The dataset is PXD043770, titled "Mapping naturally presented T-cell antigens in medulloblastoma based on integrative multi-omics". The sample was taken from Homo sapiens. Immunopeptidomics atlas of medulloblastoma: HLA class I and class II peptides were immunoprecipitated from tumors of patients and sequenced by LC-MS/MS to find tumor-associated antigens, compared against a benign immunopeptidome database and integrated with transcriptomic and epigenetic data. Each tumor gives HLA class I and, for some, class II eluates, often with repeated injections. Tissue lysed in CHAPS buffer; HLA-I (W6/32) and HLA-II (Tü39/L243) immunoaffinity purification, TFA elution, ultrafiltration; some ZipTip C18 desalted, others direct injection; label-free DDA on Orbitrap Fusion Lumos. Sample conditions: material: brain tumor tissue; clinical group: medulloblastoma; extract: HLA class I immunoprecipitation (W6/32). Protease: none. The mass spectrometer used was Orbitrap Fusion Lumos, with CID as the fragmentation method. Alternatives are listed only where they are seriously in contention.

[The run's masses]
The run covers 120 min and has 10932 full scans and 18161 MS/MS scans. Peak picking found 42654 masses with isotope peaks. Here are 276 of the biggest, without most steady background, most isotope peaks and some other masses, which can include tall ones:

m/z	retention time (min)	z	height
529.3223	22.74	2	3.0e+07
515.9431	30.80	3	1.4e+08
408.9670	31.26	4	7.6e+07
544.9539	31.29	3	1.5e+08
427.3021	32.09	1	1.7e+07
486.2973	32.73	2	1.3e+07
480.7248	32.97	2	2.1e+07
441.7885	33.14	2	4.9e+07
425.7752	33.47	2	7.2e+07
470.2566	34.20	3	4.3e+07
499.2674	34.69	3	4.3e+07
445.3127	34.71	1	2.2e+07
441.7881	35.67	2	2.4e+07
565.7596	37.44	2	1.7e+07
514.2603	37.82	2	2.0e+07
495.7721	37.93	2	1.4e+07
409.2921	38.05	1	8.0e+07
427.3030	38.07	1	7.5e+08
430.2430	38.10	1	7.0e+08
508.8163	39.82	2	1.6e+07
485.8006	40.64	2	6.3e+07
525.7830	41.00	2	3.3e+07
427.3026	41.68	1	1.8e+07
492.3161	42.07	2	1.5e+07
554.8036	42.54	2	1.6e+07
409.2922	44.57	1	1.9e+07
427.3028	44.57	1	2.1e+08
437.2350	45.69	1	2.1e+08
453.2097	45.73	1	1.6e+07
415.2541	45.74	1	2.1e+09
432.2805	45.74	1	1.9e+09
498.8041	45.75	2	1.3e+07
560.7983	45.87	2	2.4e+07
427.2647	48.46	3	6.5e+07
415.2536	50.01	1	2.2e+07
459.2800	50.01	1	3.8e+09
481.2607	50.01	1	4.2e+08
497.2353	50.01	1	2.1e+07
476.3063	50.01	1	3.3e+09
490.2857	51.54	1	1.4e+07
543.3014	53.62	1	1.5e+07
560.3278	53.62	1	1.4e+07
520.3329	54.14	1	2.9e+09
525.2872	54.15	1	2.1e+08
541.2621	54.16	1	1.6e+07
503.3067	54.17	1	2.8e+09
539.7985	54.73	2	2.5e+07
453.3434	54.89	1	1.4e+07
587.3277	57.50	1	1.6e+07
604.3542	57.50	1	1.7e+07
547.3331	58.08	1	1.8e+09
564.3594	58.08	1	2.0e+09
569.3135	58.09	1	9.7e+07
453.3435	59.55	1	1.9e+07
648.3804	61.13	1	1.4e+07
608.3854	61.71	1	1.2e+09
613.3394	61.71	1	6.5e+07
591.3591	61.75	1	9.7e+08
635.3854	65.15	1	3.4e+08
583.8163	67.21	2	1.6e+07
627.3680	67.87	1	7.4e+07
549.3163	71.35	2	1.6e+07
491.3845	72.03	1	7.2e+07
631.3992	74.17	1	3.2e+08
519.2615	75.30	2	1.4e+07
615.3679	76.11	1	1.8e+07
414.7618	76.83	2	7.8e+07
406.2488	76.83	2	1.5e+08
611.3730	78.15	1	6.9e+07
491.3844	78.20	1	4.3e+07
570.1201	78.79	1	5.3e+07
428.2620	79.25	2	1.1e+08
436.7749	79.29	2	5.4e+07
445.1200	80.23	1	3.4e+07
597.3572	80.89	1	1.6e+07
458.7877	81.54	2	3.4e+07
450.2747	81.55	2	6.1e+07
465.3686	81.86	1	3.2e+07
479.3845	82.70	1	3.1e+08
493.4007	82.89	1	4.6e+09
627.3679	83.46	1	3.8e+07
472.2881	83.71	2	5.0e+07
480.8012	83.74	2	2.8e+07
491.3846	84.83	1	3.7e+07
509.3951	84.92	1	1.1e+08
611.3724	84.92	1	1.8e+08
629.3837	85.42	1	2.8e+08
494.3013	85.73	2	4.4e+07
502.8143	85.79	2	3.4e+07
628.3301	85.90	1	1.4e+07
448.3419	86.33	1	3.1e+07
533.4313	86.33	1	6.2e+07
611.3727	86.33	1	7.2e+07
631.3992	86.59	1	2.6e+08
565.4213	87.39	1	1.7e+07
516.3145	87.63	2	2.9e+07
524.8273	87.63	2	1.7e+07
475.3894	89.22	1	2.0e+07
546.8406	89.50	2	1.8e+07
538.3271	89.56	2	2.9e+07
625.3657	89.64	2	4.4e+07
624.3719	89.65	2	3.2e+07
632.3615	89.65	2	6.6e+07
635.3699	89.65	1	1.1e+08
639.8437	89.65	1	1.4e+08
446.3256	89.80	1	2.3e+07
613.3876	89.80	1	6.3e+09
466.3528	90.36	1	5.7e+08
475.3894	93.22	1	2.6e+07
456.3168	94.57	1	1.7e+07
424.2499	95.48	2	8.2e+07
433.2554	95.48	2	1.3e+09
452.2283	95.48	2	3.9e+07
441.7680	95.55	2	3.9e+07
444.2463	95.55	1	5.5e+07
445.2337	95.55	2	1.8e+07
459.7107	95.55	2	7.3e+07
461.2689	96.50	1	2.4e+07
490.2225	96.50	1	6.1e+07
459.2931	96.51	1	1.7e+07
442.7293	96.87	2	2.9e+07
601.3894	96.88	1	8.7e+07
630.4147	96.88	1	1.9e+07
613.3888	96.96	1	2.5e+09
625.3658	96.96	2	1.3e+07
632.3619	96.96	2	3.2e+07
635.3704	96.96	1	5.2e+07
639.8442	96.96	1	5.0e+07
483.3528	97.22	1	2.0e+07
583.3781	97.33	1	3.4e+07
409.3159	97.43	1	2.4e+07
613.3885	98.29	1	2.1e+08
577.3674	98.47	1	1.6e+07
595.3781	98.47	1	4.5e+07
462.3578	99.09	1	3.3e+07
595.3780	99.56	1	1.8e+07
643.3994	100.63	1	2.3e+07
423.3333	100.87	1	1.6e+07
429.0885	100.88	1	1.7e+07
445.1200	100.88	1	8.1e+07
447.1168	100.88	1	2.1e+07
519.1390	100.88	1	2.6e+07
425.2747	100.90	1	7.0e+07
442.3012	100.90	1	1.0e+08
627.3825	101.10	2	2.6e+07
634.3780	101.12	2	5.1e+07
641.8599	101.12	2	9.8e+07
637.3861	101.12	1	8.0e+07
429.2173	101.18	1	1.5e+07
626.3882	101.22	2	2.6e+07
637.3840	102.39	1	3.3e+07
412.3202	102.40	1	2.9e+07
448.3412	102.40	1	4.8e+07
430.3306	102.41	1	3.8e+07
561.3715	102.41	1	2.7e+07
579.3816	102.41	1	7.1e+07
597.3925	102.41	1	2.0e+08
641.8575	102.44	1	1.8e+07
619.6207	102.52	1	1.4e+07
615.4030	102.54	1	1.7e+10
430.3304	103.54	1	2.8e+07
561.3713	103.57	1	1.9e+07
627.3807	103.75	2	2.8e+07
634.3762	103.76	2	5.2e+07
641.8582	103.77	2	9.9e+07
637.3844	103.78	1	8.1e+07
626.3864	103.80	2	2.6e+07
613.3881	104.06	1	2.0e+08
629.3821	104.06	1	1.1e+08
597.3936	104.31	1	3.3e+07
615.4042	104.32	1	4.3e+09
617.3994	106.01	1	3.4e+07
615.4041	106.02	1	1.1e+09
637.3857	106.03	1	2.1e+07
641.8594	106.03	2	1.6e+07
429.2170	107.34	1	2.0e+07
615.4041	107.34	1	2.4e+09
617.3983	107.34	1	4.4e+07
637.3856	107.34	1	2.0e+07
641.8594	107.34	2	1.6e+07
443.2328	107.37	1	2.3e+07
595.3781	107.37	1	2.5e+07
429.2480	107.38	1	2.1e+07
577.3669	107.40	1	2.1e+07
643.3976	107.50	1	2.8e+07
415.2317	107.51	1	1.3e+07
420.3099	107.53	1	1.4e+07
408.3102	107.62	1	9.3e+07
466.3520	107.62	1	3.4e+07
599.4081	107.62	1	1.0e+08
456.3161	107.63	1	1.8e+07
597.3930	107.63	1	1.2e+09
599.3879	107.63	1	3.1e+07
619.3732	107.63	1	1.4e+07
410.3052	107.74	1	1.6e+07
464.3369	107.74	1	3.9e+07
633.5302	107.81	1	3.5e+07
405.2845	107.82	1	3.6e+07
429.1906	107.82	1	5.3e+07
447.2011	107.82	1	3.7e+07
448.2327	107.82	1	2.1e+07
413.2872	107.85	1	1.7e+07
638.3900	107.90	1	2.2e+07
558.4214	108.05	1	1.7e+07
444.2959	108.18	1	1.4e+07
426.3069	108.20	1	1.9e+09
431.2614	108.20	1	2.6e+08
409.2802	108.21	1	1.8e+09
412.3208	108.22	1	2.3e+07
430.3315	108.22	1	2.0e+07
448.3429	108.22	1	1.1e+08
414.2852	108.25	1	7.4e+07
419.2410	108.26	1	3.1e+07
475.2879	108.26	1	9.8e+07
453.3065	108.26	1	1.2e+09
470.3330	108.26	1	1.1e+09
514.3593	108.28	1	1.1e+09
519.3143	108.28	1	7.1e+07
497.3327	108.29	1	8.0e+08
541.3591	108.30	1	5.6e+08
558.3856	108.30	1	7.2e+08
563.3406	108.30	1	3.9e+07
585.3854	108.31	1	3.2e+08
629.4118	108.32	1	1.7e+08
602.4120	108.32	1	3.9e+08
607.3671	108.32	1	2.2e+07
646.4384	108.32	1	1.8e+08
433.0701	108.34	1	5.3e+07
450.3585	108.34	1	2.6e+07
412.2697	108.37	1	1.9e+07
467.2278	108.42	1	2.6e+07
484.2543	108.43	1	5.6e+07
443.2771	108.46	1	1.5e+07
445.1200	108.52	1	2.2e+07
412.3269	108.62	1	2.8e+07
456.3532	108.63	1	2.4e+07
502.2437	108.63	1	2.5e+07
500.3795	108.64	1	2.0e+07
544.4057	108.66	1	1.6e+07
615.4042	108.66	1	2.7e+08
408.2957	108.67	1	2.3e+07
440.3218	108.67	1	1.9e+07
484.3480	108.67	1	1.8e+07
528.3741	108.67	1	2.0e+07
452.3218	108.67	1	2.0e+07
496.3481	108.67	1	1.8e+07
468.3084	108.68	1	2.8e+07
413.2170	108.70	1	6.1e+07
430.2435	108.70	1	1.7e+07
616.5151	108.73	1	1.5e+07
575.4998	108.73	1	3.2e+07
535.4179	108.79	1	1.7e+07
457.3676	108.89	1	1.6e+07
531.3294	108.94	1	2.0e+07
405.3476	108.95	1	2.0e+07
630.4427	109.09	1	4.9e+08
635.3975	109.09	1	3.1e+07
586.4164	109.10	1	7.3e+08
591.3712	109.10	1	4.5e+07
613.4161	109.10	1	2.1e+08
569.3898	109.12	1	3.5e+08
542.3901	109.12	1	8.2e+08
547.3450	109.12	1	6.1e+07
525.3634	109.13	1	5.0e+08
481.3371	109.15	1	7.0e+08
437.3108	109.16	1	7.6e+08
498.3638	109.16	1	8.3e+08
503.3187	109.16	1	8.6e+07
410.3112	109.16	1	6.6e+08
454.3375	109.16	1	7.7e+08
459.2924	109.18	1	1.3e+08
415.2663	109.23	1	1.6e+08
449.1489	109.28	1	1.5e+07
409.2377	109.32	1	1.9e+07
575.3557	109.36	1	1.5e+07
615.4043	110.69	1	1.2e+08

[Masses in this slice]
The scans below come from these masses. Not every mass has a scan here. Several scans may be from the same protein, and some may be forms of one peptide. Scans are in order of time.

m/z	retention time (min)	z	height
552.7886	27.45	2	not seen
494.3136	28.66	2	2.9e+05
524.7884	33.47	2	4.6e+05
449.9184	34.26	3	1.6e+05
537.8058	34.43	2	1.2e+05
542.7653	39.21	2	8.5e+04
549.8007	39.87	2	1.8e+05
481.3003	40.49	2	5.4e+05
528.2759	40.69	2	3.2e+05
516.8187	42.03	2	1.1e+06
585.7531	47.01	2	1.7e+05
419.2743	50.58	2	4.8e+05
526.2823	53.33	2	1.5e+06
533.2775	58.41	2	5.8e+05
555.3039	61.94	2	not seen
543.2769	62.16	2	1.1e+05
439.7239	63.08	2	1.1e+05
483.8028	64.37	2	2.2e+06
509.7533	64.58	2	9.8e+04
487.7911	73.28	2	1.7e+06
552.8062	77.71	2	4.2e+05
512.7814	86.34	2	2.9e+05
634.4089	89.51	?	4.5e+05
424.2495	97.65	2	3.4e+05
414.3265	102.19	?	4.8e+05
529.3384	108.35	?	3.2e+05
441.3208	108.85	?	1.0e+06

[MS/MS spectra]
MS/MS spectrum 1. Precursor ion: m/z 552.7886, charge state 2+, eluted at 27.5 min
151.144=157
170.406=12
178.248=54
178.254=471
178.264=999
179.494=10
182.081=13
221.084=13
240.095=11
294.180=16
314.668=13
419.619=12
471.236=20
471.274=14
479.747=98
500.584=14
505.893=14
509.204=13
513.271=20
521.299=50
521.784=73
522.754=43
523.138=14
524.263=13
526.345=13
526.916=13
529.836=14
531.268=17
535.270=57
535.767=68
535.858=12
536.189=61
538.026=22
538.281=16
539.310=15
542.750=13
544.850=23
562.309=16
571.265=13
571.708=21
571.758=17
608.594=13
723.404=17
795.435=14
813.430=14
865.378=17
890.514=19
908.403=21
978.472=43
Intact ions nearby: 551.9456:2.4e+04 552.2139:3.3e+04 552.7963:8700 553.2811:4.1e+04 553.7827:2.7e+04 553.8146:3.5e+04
Sequence: none found

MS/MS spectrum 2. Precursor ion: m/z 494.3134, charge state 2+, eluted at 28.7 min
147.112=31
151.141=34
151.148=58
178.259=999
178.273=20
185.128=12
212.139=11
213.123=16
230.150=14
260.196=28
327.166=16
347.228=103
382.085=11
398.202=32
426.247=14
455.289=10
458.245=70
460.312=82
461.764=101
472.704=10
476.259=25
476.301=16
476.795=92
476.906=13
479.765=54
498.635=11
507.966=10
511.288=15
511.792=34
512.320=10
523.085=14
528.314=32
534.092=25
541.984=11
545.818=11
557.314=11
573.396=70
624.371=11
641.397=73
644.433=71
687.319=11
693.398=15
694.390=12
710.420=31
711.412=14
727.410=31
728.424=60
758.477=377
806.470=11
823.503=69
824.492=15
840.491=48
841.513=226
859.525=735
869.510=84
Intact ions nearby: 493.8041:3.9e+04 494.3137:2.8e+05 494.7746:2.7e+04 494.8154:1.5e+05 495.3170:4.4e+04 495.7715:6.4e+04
Sequence: no reliable match

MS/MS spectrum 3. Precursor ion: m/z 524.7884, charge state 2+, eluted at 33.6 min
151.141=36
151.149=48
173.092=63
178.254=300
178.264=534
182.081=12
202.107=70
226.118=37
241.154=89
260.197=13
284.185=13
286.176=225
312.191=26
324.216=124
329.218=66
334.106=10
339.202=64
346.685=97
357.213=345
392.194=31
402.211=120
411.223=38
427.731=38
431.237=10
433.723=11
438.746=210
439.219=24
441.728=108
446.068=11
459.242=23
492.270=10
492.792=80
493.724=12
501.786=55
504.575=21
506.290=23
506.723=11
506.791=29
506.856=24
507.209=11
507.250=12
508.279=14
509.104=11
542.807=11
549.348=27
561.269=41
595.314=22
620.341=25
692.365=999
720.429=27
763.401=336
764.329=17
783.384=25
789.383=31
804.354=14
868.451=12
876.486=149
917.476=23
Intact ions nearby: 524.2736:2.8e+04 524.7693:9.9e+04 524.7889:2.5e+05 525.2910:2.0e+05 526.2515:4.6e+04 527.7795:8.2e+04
Sequence: TALAPSTM(+15.99)KI
Conf.: very strong, 99%
What each peak is:
| m/z | ion |
|---|---|
| 692.365 | y6 |
| 357.213 | b4 |
| 763.401 | y7 |
| 286.176 | b3 |
| 438.746 | y8^2 |
| 876.486 | y8 |
| 346.685 | y6^2 |
| 492.792 | parent-CH4SO^2 |
| 329.218 | a4 |
| 339.202 | b4-H2O |
| 173.092 | b2 |
| 561.269 | int(PSTM(+15.99)K) |
| 789.383 | b8 |
| 459.242 | b9^2 |
| 917.476 | b9 |
| 595.314 | y5 |
| 508.279 | y4 |
| 260.197 | y2 |

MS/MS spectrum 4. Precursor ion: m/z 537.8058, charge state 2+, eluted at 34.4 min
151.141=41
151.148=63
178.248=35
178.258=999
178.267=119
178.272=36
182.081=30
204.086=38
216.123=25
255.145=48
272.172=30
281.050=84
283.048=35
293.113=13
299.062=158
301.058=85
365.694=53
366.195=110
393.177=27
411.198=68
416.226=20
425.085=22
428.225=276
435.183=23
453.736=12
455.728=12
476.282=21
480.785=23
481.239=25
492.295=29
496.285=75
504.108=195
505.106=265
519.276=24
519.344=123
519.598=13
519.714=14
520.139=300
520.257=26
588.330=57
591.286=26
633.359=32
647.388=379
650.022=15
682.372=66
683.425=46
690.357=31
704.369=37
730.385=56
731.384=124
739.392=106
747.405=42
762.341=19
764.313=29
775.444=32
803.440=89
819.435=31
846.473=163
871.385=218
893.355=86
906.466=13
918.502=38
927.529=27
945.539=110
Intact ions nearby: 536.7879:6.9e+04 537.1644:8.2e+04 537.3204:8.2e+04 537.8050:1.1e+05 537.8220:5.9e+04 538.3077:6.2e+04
Sequence: RVGDVYIPR
Conf.: very strong, 99%
What each peak is:
| m/z | ion |
|---|---|
| 647.388 | y5 |
| 428.225 | b4 |
| 803.440 | b7 |
| 411.198 | b4-NH3 |
| 255.145 | y2-NH3 |
| 918.502 | y8 |
| 775.444 | a7 |
| 690.357 | b6 |
| 819.435 | y7 |
| 272.172 | y2 |
Probable co-eluting peptide: KVVNPLFEK (2+), giving y5 633.359, y6 747.405, y7 846.473, b8 927.529, y8 945.539

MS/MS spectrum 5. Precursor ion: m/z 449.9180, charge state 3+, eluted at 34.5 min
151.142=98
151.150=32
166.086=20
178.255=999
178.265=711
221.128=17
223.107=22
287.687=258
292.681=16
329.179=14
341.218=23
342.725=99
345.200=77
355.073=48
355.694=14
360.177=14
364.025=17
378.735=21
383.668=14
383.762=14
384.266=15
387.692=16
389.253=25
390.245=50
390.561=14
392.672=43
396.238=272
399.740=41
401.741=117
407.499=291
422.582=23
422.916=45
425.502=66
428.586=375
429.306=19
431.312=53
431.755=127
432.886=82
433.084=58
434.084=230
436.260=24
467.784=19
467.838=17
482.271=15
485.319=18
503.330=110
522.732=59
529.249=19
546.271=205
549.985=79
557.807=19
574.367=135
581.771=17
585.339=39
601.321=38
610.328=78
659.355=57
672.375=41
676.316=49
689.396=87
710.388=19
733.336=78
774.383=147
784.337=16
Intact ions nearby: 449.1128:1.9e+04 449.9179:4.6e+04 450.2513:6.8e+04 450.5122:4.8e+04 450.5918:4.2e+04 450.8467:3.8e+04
Sequence: M(+15.99)RLELDALRSK
Conf.: very strong, 99%
What each peak is:
| m/z | ion |
|---|---|
| 428.586 | parent-CH4SO^3 |
| 287.687 | y5^2 |
| 546.271 | b4 |
| 774.383 | b6 |
| 574.367 | y5 |
| 401.741 | y7^2 |
| 503.330 | y4 |
| 689.396 | y6 |
| 345.200 | y6^2 |
| 659.355 | b5 |
| 390.245 | y3 |
| 672.375 | y6-NH3 |
| 601.321 | b10^2 |
| 710.388 | b6-CH4SO |
| 557.807 | b9^2 |
| 529.249 | b4-NH3 |
| 485.319 | y4-H2O |
| 387.692 | b6^2 |
| 482.271 | b4-CH4SO |

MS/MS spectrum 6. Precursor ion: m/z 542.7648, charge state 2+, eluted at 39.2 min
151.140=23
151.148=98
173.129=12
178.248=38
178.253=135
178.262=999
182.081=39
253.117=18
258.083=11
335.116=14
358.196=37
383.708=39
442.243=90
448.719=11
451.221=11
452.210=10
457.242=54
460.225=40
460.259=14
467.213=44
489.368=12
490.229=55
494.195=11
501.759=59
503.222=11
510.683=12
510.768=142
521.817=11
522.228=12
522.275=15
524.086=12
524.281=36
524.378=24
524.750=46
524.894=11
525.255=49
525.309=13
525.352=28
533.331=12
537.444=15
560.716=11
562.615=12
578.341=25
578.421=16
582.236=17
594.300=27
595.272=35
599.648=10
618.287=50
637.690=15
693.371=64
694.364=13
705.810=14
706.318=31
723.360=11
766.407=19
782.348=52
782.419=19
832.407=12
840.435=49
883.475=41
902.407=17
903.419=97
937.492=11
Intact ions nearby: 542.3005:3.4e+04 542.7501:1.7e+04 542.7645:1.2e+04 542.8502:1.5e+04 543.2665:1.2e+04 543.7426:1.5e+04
Sequence: M(+15.99)PFVRGQSF
Conf.: strong, 90%
What each peak is:
| m/z | ion |
|---|---|
| 510.768 | parent-CH4SO^2 |
| 693.371 | y6 |
| 840.435 | y7 |
| 460.225 | b8^2 |
| 594.300 | y5 |
| 253.117 | y2 |
| 902.407 | b8-NH3 |
| 832.407 | b7 |
| 937.492 | y8 |
| 451.221 | b8-H2O^2 |
Probable co-eluting peptide: SPYAAQPTSY (2+), giving y1 182.081, y4 467.213, b5 490.229, y5 595.272, b6 618.287, b9 903.419

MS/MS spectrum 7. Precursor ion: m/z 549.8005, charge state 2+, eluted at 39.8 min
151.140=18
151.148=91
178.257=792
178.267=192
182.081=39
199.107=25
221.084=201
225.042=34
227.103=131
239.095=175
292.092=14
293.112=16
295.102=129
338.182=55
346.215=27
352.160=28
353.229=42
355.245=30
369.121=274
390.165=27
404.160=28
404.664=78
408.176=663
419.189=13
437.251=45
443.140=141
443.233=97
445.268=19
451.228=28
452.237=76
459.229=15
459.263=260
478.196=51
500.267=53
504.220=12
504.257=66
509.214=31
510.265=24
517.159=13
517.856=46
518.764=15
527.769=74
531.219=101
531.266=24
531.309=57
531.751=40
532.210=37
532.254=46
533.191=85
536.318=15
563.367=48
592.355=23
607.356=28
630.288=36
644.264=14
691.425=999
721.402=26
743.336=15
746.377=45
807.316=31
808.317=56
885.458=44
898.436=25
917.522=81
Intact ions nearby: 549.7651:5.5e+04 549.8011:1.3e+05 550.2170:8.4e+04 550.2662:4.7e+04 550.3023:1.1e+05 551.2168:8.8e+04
Sequence: VPRPLQPEY
Conf.: very strong, 99%
What each peak is:
| m/z | ion |
|---|---|
| 691.425 | b6 |
| 408.176 | y3 |
| 459.263 | b8^2 |
| 227.103 | int(PE) |
| 917.522 | b8 |
| 500.267 | y8^2 |
| 563.367 | b5 |
| 746.377 | y6 |
| 353.229 | b3 |
| 182.081 | y1 |
| 390.165 | y3-H2O |
| 346.215 | b6^2 |
| 199.107 | int(PE-CO) |
| 592.355 | int(PRPLQ) |
| 293.112 | y2-H2O |

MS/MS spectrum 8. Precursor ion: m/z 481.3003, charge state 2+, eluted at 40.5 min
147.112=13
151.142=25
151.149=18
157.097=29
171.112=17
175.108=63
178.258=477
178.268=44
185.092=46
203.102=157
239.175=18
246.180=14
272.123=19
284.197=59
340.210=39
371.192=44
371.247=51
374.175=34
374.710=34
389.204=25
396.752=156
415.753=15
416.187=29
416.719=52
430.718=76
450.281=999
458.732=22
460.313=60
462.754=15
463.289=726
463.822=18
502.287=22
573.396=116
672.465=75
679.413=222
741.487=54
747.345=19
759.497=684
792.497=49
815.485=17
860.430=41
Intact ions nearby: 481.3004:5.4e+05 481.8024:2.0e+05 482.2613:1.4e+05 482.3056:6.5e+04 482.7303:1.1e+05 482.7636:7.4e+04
Sequence: TTSVITIVK
Conf.: very strong, 99%
What each peak is:
| m/z | ion |
|---|---|
| 759.497 | y7 |
| 203.102 | b2 |
| 573.396 | y5 |
| 672.465 | y6 |
| 175.108 | a2 |
| 460.313 | y4 |
| 741.487 | y7-H2O |
| 371.247 | y7-H2O^2 |
| 185.092 | b2-H2O |
| 371.192 | b4-H2O |
| 389.204 | b4 |
| 502.287 | b5 |
| 272.123 | b3-H2O |
| 815.485 | b8 |
| 246.180 | y2 |
| 147.112 | y1 |

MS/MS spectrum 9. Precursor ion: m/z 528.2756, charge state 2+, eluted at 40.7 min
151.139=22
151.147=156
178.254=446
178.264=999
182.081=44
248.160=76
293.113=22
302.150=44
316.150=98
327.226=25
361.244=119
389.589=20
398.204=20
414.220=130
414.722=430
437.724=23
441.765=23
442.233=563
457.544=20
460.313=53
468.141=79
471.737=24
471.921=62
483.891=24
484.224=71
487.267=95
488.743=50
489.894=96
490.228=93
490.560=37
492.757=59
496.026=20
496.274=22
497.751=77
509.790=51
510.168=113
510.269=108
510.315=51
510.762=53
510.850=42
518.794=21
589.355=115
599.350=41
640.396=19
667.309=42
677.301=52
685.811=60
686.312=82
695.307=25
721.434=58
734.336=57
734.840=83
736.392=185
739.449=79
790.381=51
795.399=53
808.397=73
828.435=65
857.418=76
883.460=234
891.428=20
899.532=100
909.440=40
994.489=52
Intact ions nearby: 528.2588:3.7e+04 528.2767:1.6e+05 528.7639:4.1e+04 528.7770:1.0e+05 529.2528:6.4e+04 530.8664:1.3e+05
Sequence: ATFM(+15.99)EVLTK
Conf.: very strong, 99%
What each peak is:
| m/z | ion |
|---|---|
| 442.233 | y7^2 |
| 883.460 | y7 |
| 736.392 | y6 |
| 361.244 | y3 |
| 589.355 | y5 |
| 248.160 | y2 |
| 808.397 | b7 |
| 492.757 | y8^2 |
| 460.313 | y4 |
| 677.301 | b6-H2O |
| 790.381 | b7-H2O |
| 302.150 | b3-H2O |
| 667.309 | a6 |
| 909.440 | b8 |
| 695.307 | b6 |
| 496.274 | parent-CH4SO^2 |
| 891.428 | b8-H2O |

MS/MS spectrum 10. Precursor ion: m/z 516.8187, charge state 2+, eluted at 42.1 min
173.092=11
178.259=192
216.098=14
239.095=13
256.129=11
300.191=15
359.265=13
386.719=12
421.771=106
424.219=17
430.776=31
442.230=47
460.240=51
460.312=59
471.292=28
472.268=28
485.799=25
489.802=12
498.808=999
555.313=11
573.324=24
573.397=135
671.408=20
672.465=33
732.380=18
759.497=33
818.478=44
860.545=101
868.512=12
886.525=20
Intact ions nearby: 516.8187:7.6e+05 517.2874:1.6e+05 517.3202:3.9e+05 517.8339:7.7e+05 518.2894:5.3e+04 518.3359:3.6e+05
Compared with scan 8, the neutral mass is about 71.04 Da heavier. Shared peaks include that scan's y4, y5, y6 and y7. Moved by the same mass: scan 8's b4 to 460.240 (b5 here), b5 to 573.324 (b6 here), b8 to 886.525 (b9 here).
Sequence: ATTSVITIVK
Conf.: very strong, 99%
What each peak is:
| m/z | ion |
|---|---|
| 573.397 | y5 |
| 421.771 | y8-H2O^2 |
| 860.545 | y8 |
| 460.312 | y4 |
| 460.240 | b5 |
| 442.230 | b5-H2O |
| 759.497 | y7 |
| 672.465 | y6 |
| 430.776 | y8^2 |
| 573.324 | b6 |
| 886.525 | b9 |
| 300.191 | int(SVI) |
| 359.265 | y3 |
| 868.512 | b9-H2O |
| 555.313 | b6-H2O |
| 173.092 | b2 |
| 256.129 | b3-H2O |

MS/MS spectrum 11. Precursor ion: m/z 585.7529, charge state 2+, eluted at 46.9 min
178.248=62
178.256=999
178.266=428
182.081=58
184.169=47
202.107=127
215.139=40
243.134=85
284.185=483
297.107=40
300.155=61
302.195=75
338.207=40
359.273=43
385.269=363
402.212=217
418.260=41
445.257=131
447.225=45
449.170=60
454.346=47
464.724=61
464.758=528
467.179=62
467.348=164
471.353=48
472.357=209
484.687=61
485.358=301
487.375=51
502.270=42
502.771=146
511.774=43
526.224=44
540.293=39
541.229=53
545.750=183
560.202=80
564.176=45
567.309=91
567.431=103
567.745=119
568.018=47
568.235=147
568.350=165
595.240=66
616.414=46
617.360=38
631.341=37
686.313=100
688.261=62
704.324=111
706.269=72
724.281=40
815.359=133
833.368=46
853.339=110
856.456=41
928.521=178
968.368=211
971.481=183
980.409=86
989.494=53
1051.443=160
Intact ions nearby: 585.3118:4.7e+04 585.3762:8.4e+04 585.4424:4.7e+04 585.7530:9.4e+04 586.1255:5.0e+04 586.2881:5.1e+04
Sequence: ALDFEQEM(+15.99)AT
Conf.: very strong, 99%
What each peak is:
| m/z | ion |
|---|---|
| 968.368 | y8-H2O |
| 1051.443 | b9 |
| 815.359 | b7-H2O |
| 704.324 | b6 |
| 853.339 | y7-H2O |
| 686.313 | b6-H2O |
| 980.409 | b8 |
| 706.269 | y6-H2O |
| 595.240 | y5 |
| 467.179 | y4 |
| 300.155 | b3 |
| 449.170 | y4-H2O |
| 833.368 | b7 |
| 447.225 | b4 |
| 724.281 | y6 |

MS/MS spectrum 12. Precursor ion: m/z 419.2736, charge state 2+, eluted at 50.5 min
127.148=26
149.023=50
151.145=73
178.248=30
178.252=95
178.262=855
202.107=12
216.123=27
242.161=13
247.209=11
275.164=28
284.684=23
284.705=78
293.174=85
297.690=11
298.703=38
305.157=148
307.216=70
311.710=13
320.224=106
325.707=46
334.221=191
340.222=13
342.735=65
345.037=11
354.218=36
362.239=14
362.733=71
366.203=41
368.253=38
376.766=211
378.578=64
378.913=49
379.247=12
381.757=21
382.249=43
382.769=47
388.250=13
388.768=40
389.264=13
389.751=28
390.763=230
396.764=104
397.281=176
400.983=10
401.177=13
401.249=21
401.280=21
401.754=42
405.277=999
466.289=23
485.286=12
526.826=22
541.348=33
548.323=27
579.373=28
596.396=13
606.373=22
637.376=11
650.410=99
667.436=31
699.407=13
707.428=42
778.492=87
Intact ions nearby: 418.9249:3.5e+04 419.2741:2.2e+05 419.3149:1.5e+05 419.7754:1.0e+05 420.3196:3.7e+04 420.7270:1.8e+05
Sequence: no confident match

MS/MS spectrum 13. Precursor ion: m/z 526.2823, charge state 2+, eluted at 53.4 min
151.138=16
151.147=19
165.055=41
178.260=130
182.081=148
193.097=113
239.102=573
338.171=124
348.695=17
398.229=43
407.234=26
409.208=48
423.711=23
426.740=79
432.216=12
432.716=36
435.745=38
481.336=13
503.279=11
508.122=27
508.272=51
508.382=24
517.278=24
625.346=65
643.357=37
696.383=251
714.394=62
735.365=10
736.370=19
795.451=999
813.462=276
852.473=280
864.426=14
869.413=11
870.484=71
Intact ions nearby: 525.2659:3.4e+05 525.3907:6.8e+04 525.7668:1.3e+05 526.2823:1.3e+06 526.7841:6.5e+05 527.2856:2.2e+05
Sequence: EPRFIAVGY
Conf.: very strong, 99%
What each peak is:
| m/z | ion |
|---|---|
| 795.451 | b7-H2O |
| 239.102 | y2 |
| 852.473 | b8-H2O |
| 813.462 | b7 |
| 696.383 | b6-H2O |
| 182.081 | y1 |
| 338.171 | y3 |
| 426.740 | b8-H2O^2 |
| 870.484 | b8 |
| 625.346 | b5-H2O |
| 714.394 | b6 |
| 409.208 | y4 |
| 398.229 | b7-H2O^2 |
| 435.745 | b8^2 |
| 643.357 | b5 |
| 407.234 | b7^2 |
| 517.278 | parent-H2O^2 |
| 348.695 | b6-H2O^2 |

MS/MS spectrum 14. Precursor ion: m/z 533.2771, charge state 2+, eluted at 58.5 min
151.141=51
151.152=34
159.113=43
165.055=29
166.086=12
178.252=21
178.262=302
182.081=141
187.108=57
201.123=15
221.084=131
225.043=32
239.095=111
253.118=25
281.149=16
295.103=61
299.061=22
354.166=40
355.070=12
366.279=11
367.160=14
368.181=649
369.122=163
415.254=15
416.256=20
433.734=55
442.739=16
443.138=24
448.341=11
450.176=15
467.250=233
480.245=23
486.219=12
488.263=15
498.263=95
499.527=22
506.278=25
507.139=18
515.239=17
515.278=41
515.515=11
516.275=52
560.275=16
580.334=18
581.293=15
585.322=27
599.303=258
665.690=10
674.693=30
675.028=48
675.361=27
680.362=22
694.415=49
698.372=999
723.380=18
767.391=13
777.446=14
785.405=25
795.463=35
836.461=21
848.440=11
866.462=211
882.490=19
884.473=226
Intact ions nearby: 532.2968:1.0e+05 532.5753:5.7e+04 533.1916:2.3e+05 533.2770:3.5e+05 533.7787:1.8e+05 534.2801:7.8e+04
Sequence: EVQEIVSVY
Conf.: very strong, 99%
What each peak is:
| m/z | ion |
|---|---|
| 698.372 | b6 |
| 368.181 | y3 |
| 599.303 | b5 |
| 467.250 | y4 |
| 884.473 | b8 |
| 866.462 | b8-H2O |
| 182.081 | y1 |
| 187.108 | int(VS) |
| 159.113 | int(VS-CO) |
| 785.405 | b7 |
| 680.362 | b6-H2O |
| 580.334 | y5 |
| 281.149 | y2 |
| 581.293 | b5-H2O |
| 201.123 | a2 |
| 767.391 | b7-H2O |
| 486.219 | b4 |

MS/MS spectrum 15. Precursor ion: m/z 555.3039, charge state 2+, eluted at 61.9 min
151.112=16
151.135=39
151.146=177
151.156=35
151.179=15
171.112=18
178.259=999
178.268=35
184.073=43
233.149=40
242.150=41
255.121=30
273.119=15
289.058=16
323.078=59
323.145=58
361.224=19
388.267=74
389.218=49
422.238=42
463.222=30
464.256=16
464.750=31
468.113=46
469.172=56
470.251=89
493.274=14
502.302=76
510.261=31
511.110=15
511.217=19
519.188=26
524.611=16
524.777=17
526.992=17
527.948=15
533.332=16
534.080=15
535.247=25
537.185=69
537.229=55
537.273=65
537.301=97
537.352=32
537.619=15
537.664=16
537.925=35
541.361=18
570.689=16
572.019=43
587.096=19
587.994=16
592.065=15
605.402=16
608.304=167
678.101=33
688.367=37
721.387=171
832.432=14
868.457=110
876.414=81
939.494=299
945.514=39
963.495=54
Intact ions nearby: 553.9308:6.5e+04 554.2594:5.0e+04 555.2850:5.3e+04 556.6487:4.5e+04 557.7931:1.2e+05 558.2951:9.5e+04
Sequence: AVAFLDAFQK
Conf.: very strong, 99%
What each peak is:
| m/z | ion |
|---|---|
| 939.494 | y8 |
| 721.387 | y6 |
| 608.304 | y5 |
| 868.457 | y7 |
| 470.251 | y8^2 |
| 502.302 | b5 |
| 963.495 | b9 |
| 389.218 | b4 |
| 422.238 | y3 |
| 242.150 | b3 |
| 688.367 | b7 |
| 361.224 | a4 |
| 171.112 | b2 |
| 493.274 | y4 |

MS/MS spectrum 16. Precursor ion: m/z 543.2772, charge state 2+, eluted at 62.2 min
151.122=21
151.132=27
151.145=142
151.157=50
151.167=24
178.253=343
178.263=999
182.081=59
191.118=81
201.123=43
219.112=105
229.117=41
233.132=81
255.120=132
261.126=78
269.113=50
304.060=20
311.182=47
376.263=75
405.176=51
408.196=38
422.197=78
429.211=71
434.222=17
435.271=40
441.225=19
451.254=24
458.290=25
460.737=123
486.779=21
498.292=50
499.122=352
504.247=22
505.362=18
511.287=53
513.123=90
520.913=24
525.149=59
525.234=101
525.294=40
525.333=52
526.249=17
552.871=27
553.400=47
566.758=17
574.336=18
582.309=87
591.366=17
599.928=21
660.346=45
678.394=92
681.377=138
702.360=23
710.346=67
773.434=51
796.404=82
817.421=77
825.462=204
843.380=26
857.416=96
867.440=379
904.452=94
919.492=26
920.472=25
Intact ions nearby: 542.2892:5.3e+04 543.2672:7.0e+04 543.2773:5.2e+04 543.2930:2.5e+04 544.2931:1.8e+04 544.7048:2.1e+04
Sequence: FAADVRLM(+15.99)F
Conf.: very strong, 99%
What each peak is:
| m/z | ion |
|---|---|
| 867.440 | y7 |
| 681.377 | y5 |
| 460.737 | b8^2 |
| 219.112 | b2 |
| 582.309 | y4 |
| 796.404 | y6 |
| 191.118 | a2 |
| 405.176 | b4 |
| 773.434 | b7 |
| 660.346 | b6 |
| 408.196 | y3-H2O |
| 920.472 | b8 |
| 504.247 | b5 |
| 434.222 | y7^2 |
Probable co-eluting peptide: DLFGRDLSY (2+), giving y1 182.081, b2 229.117, y2 269.113, y6 710.346, b7 817.421, y7 857.416, b8 904.452

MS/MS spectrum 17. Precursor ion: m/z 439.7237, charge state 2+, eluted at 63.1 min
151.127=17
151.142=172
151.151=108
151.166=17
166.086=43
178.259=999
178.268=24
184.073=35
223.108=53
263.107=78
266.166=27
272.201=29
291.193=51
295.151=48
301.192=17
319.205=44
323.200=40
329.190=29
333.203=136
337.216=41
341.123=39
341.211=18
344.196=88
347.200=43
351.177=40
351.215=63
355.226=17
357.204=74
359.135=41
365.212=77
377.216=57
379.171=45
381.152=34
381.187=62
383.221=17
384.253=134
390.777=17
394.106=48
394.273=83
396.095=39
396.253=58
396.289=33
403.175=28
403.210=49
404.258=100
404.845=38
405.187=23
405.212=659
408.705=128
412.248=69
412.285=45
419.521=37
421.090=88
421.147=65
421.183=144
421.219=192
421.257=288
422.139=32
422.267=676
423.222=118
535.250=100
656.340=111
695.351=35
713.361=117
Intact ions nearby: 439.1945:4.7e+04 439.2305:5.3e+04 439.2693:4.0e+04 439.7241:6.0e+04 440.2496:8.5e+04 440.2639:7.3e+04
Sequence: FPVGPGTGF
Conf.: strong, 90%
What each peak is:
| m/z | ion |
|---|---|
| 713.361 | b8 |
| 656.340 | b7 |
| 535.250 | y6 |
| 344.196 | b3 |
| 223.108 | y2 |
| 166.086 | y1 |
| 695.351 | b8-H2O |

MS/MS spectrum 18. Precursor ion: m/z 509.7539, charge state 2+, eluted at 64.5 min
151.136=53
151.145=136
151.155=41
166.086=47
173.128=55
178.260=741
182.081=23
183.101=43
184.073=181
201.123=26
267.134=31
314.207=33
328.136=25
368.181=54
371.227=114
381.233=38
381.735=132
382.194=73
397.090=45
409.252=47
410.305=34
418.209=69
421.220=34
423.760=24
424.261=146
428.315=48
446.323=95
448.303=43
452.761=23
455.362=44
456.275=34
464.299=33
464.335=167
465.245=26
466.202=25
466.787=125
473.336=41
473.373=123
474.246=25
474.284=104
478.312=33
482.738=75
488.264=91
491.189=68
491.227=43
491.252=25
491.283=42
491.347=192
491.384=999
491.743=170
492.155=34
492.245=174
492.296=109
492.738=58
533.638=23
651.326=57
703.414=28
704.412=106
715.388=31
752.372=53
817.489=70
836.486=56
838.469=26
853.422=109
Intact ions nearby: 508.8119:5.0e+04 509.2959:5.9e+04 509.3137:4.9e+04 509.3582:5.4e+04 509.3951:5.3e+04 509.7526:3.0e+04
Sequence: QPAPAWTTF
Conf.: strong, 90%
What each peak is:
| m/z | ion |
|---|---|
| 853.422 | b8 |
| 651.326 | b6 |
| 368.181 | y3 |
| 752.372 | b7 |
| 166.086 | y1 |
| 267.134 | y2 |
| 465.245 | b5 |

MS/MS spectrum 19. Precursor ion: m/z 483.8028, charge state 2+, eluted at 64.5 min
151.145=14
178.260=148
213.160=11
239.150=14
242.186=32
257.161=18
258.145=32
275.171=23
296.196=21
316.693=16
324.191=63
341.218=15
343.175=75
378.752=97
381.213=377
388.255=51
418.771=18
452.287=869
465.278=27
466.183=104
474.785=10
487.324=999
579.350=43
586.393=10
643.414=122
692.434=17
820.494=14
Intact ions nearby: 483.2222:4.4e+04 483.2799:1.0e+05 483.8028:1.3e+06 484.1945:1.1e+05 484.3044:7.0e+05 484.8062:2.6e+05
Sequence: unknown

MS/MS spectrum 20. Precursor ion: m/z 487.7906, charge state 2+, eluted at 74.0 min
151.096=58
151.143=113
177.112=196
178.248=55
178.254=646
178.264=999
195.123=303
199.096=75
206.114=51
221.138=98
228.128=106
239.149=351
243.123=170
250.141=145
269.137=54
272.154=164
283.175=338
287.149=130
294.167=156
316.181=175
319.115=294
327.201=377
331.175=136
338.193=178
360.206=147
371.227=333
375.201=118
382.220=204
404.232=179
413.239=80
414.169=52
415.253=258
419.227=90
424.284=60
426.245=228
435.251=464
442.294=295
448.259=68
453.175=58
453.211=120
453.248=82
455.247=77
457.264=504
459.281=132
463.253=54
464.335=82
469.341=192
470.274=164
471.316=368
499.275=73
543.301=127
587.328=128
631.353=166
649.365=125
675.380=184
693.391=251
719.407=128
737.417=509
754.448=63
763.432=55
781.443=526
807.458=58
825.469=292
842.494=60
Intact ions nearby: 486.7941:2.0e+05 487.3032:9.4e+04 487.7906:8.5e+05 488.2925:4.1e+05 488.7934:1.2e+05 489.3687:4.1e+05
Sequence: no peptide assigned

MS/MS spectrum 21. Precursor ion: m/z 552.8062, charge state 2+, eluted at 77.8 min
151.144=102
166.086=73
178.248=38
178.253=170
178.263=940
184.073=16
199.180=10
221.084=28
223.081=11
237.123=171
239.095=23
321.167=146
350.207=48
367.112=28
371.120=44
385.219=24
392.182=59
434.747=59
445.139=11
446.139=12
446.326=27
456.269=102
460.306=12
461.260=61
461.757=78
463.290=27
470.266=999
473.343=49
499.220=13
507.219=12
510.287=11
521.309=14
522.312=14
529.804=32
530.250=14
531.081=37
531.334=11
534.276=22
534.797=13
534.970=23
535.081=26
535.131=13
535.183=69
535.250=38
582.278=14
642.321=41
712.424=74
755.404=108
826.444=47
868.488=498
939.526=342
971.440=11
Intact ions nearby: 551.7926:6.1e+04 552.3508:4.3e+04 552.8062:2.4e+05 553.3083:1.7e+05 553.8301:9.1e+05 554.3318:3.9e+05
Sequence: DLRQELLAF
Conf.: very strong, 99%
What each peak is:
| m/z | ion |
|---|---|
| 470.266 | b8^2 |
| 868.488 | b7 |
| 939.526 | b8 |
| 237.123 | y2 |
| 755.404 | b6 |
| 461.757 | b8-NH3^2 |
| 166.086 | y1 |
| 461.260 | b8-H2O^2 |
| 434.747 | b7^2 |
| 350.207 | y3 |
| 642.321 | b5 |
| 463.290 | y4 |
| 385.219 | b3 |

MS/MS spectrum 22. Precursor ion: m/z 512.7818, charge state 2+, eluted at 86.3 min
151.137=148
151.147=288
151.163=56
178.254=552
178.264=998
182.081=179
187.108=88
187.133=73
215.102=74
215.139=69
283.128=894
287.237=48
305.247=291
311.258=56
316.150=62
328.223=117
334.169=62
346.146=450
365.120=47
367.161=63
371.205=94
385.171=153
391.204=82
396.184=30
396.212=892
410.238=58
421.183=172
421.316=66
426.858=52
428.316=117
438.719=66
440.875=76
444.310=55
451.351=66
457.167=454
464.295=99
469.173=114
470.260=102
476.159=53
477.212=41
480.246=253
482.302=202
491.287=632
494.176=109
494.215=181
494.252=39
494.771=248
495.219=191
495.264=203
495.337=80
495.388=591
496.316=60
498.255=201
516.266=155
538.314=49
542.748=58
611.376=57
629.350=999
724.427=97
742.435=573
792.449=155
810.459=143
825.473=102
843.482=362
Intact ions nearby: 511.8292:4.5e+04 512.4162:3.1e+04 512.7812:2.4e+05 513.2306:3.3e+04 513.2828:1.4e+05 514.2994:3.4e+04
Sequence: DVTSILLTY
Conf.: very strong, 99%
What each peak is:
| m/z | ion |
|---|---|
| 629.350 | b6 |
| 283.128 | y2 |
| 396.212 | y3 |
| 491.287 | y4-H2O |
| 742.435 | b7 |
| 843.482 | b8 |
| 498.255 | b5-H2O |
| 182.081 | y1 |
| 516.266 | b5 |
| 792.449 | y7-H2O |
| 385.171 | b4-H2O |
| 810.459 | y7 |
| 328.223 | int(LLT) |
| 825.473 | b8-H2O |
| 724.427 | b7-H2O |
| 187.108 | a2 |
| 215.102 | b2 |
| 215.139 | int(LT) |
| 316.150 | b3 |

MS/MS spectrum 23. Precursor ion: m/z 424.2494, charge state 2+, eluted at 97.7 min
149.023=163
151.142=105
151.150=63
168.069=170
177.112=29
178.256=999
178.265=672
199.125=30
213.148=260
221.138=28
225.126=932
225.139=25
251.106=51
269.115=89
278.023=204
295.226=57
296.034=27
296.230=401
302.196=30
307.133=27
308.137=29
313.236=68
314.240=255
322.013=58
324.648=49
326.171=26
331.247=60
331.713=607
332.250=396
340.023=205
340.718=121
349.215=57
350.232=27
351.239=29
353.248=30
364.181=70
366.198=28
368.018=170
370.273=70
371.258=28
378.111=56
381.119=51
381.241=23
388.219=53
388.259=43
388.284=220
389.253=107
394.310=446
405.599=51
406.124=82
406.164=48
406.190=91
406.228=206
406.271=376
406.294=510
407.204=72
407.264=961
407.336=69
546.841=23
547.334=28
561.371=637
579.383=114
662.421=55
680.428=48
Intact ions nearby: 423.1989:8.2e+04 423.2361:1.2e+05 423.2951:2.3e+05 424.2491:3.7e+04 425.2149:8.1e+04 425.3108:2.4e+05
Sequence: unknown

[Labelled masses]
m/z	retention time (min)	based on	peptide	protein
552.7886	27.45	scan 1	not assigned	-
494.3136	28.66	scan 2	not assigned	-
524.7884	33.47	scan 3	TALAPSTM(+15.99)KI	ACTG1 (or a close relative)
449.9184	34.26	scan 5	M(+15.99)RLELDALRSK	MAFK
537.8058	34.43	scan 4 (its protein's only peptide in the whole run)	RVGDVYIPR	SRSF2 (or a close relative) (rests on one peptide)
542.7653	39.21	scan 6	M(+15.99)PFVRGQSF	LGALS9 (or a close relative)
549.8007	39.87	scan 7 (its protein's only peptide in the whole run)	VPRPLQPEY	PRKD3 (rests on one peptide)
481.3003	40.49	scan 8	TTSVITIVK	MAFK
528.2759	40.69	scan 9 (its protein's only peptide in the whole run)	ATFM(+15.99)EVLTK	NF1 (rests on one peptide)
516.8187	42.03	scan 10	ATTSVITIVK	MAFK
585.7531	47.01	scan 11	ALDFEQEM(+15.99)AT	ACTG1 (or a close relative)
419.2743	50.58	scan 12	not assigned	-
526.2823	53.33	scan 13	EPRFIAVGY	HLA-A
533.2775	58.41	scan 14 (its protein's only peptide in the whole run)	EVQEIVSVY	SEL1L3 (rests on one peptide)
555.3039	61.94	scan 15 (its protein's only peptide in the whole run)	AVAFLDAFQK	MTSS2 (rests on one peptide)
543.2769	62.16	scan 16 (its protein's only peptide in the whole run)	FAADVRLM(+15.99)F	BRD2 (or a close relative) (rests on one peptide)
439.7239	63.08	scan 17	FPVGPGTGF	DERL1
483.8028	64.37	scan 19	not assigned	-
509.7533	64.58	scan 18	QPAPAWTTF	XPR1
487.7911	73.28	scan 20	not assigned	-
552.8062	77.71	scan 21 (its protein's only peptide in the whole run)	DLRQELLAF	PI4KB (rests on one peptide)
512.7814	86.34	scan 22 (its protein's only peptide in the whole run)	DVTSILLTY	SLC5A3 (rests on one peptide)
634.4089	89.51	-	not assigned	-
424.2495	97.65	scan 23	not assigned	-
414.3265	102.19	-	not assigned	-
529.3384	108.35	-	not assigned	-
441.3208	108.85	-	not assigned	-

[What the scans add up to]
- Scans 3 and 11: 2 peptides of Actin, cytoplasmic 2 (ACTG1, P63261). These scans cover residues 220-229 and 318-327 of its 375 residues. Each could also come from a close relative.
- Scans 5, 8 and 10: 3 peptides of Transcription factor MafK (MAFK, O60675). These scans cover residues 100-110 and 132-141 of its 156 residues.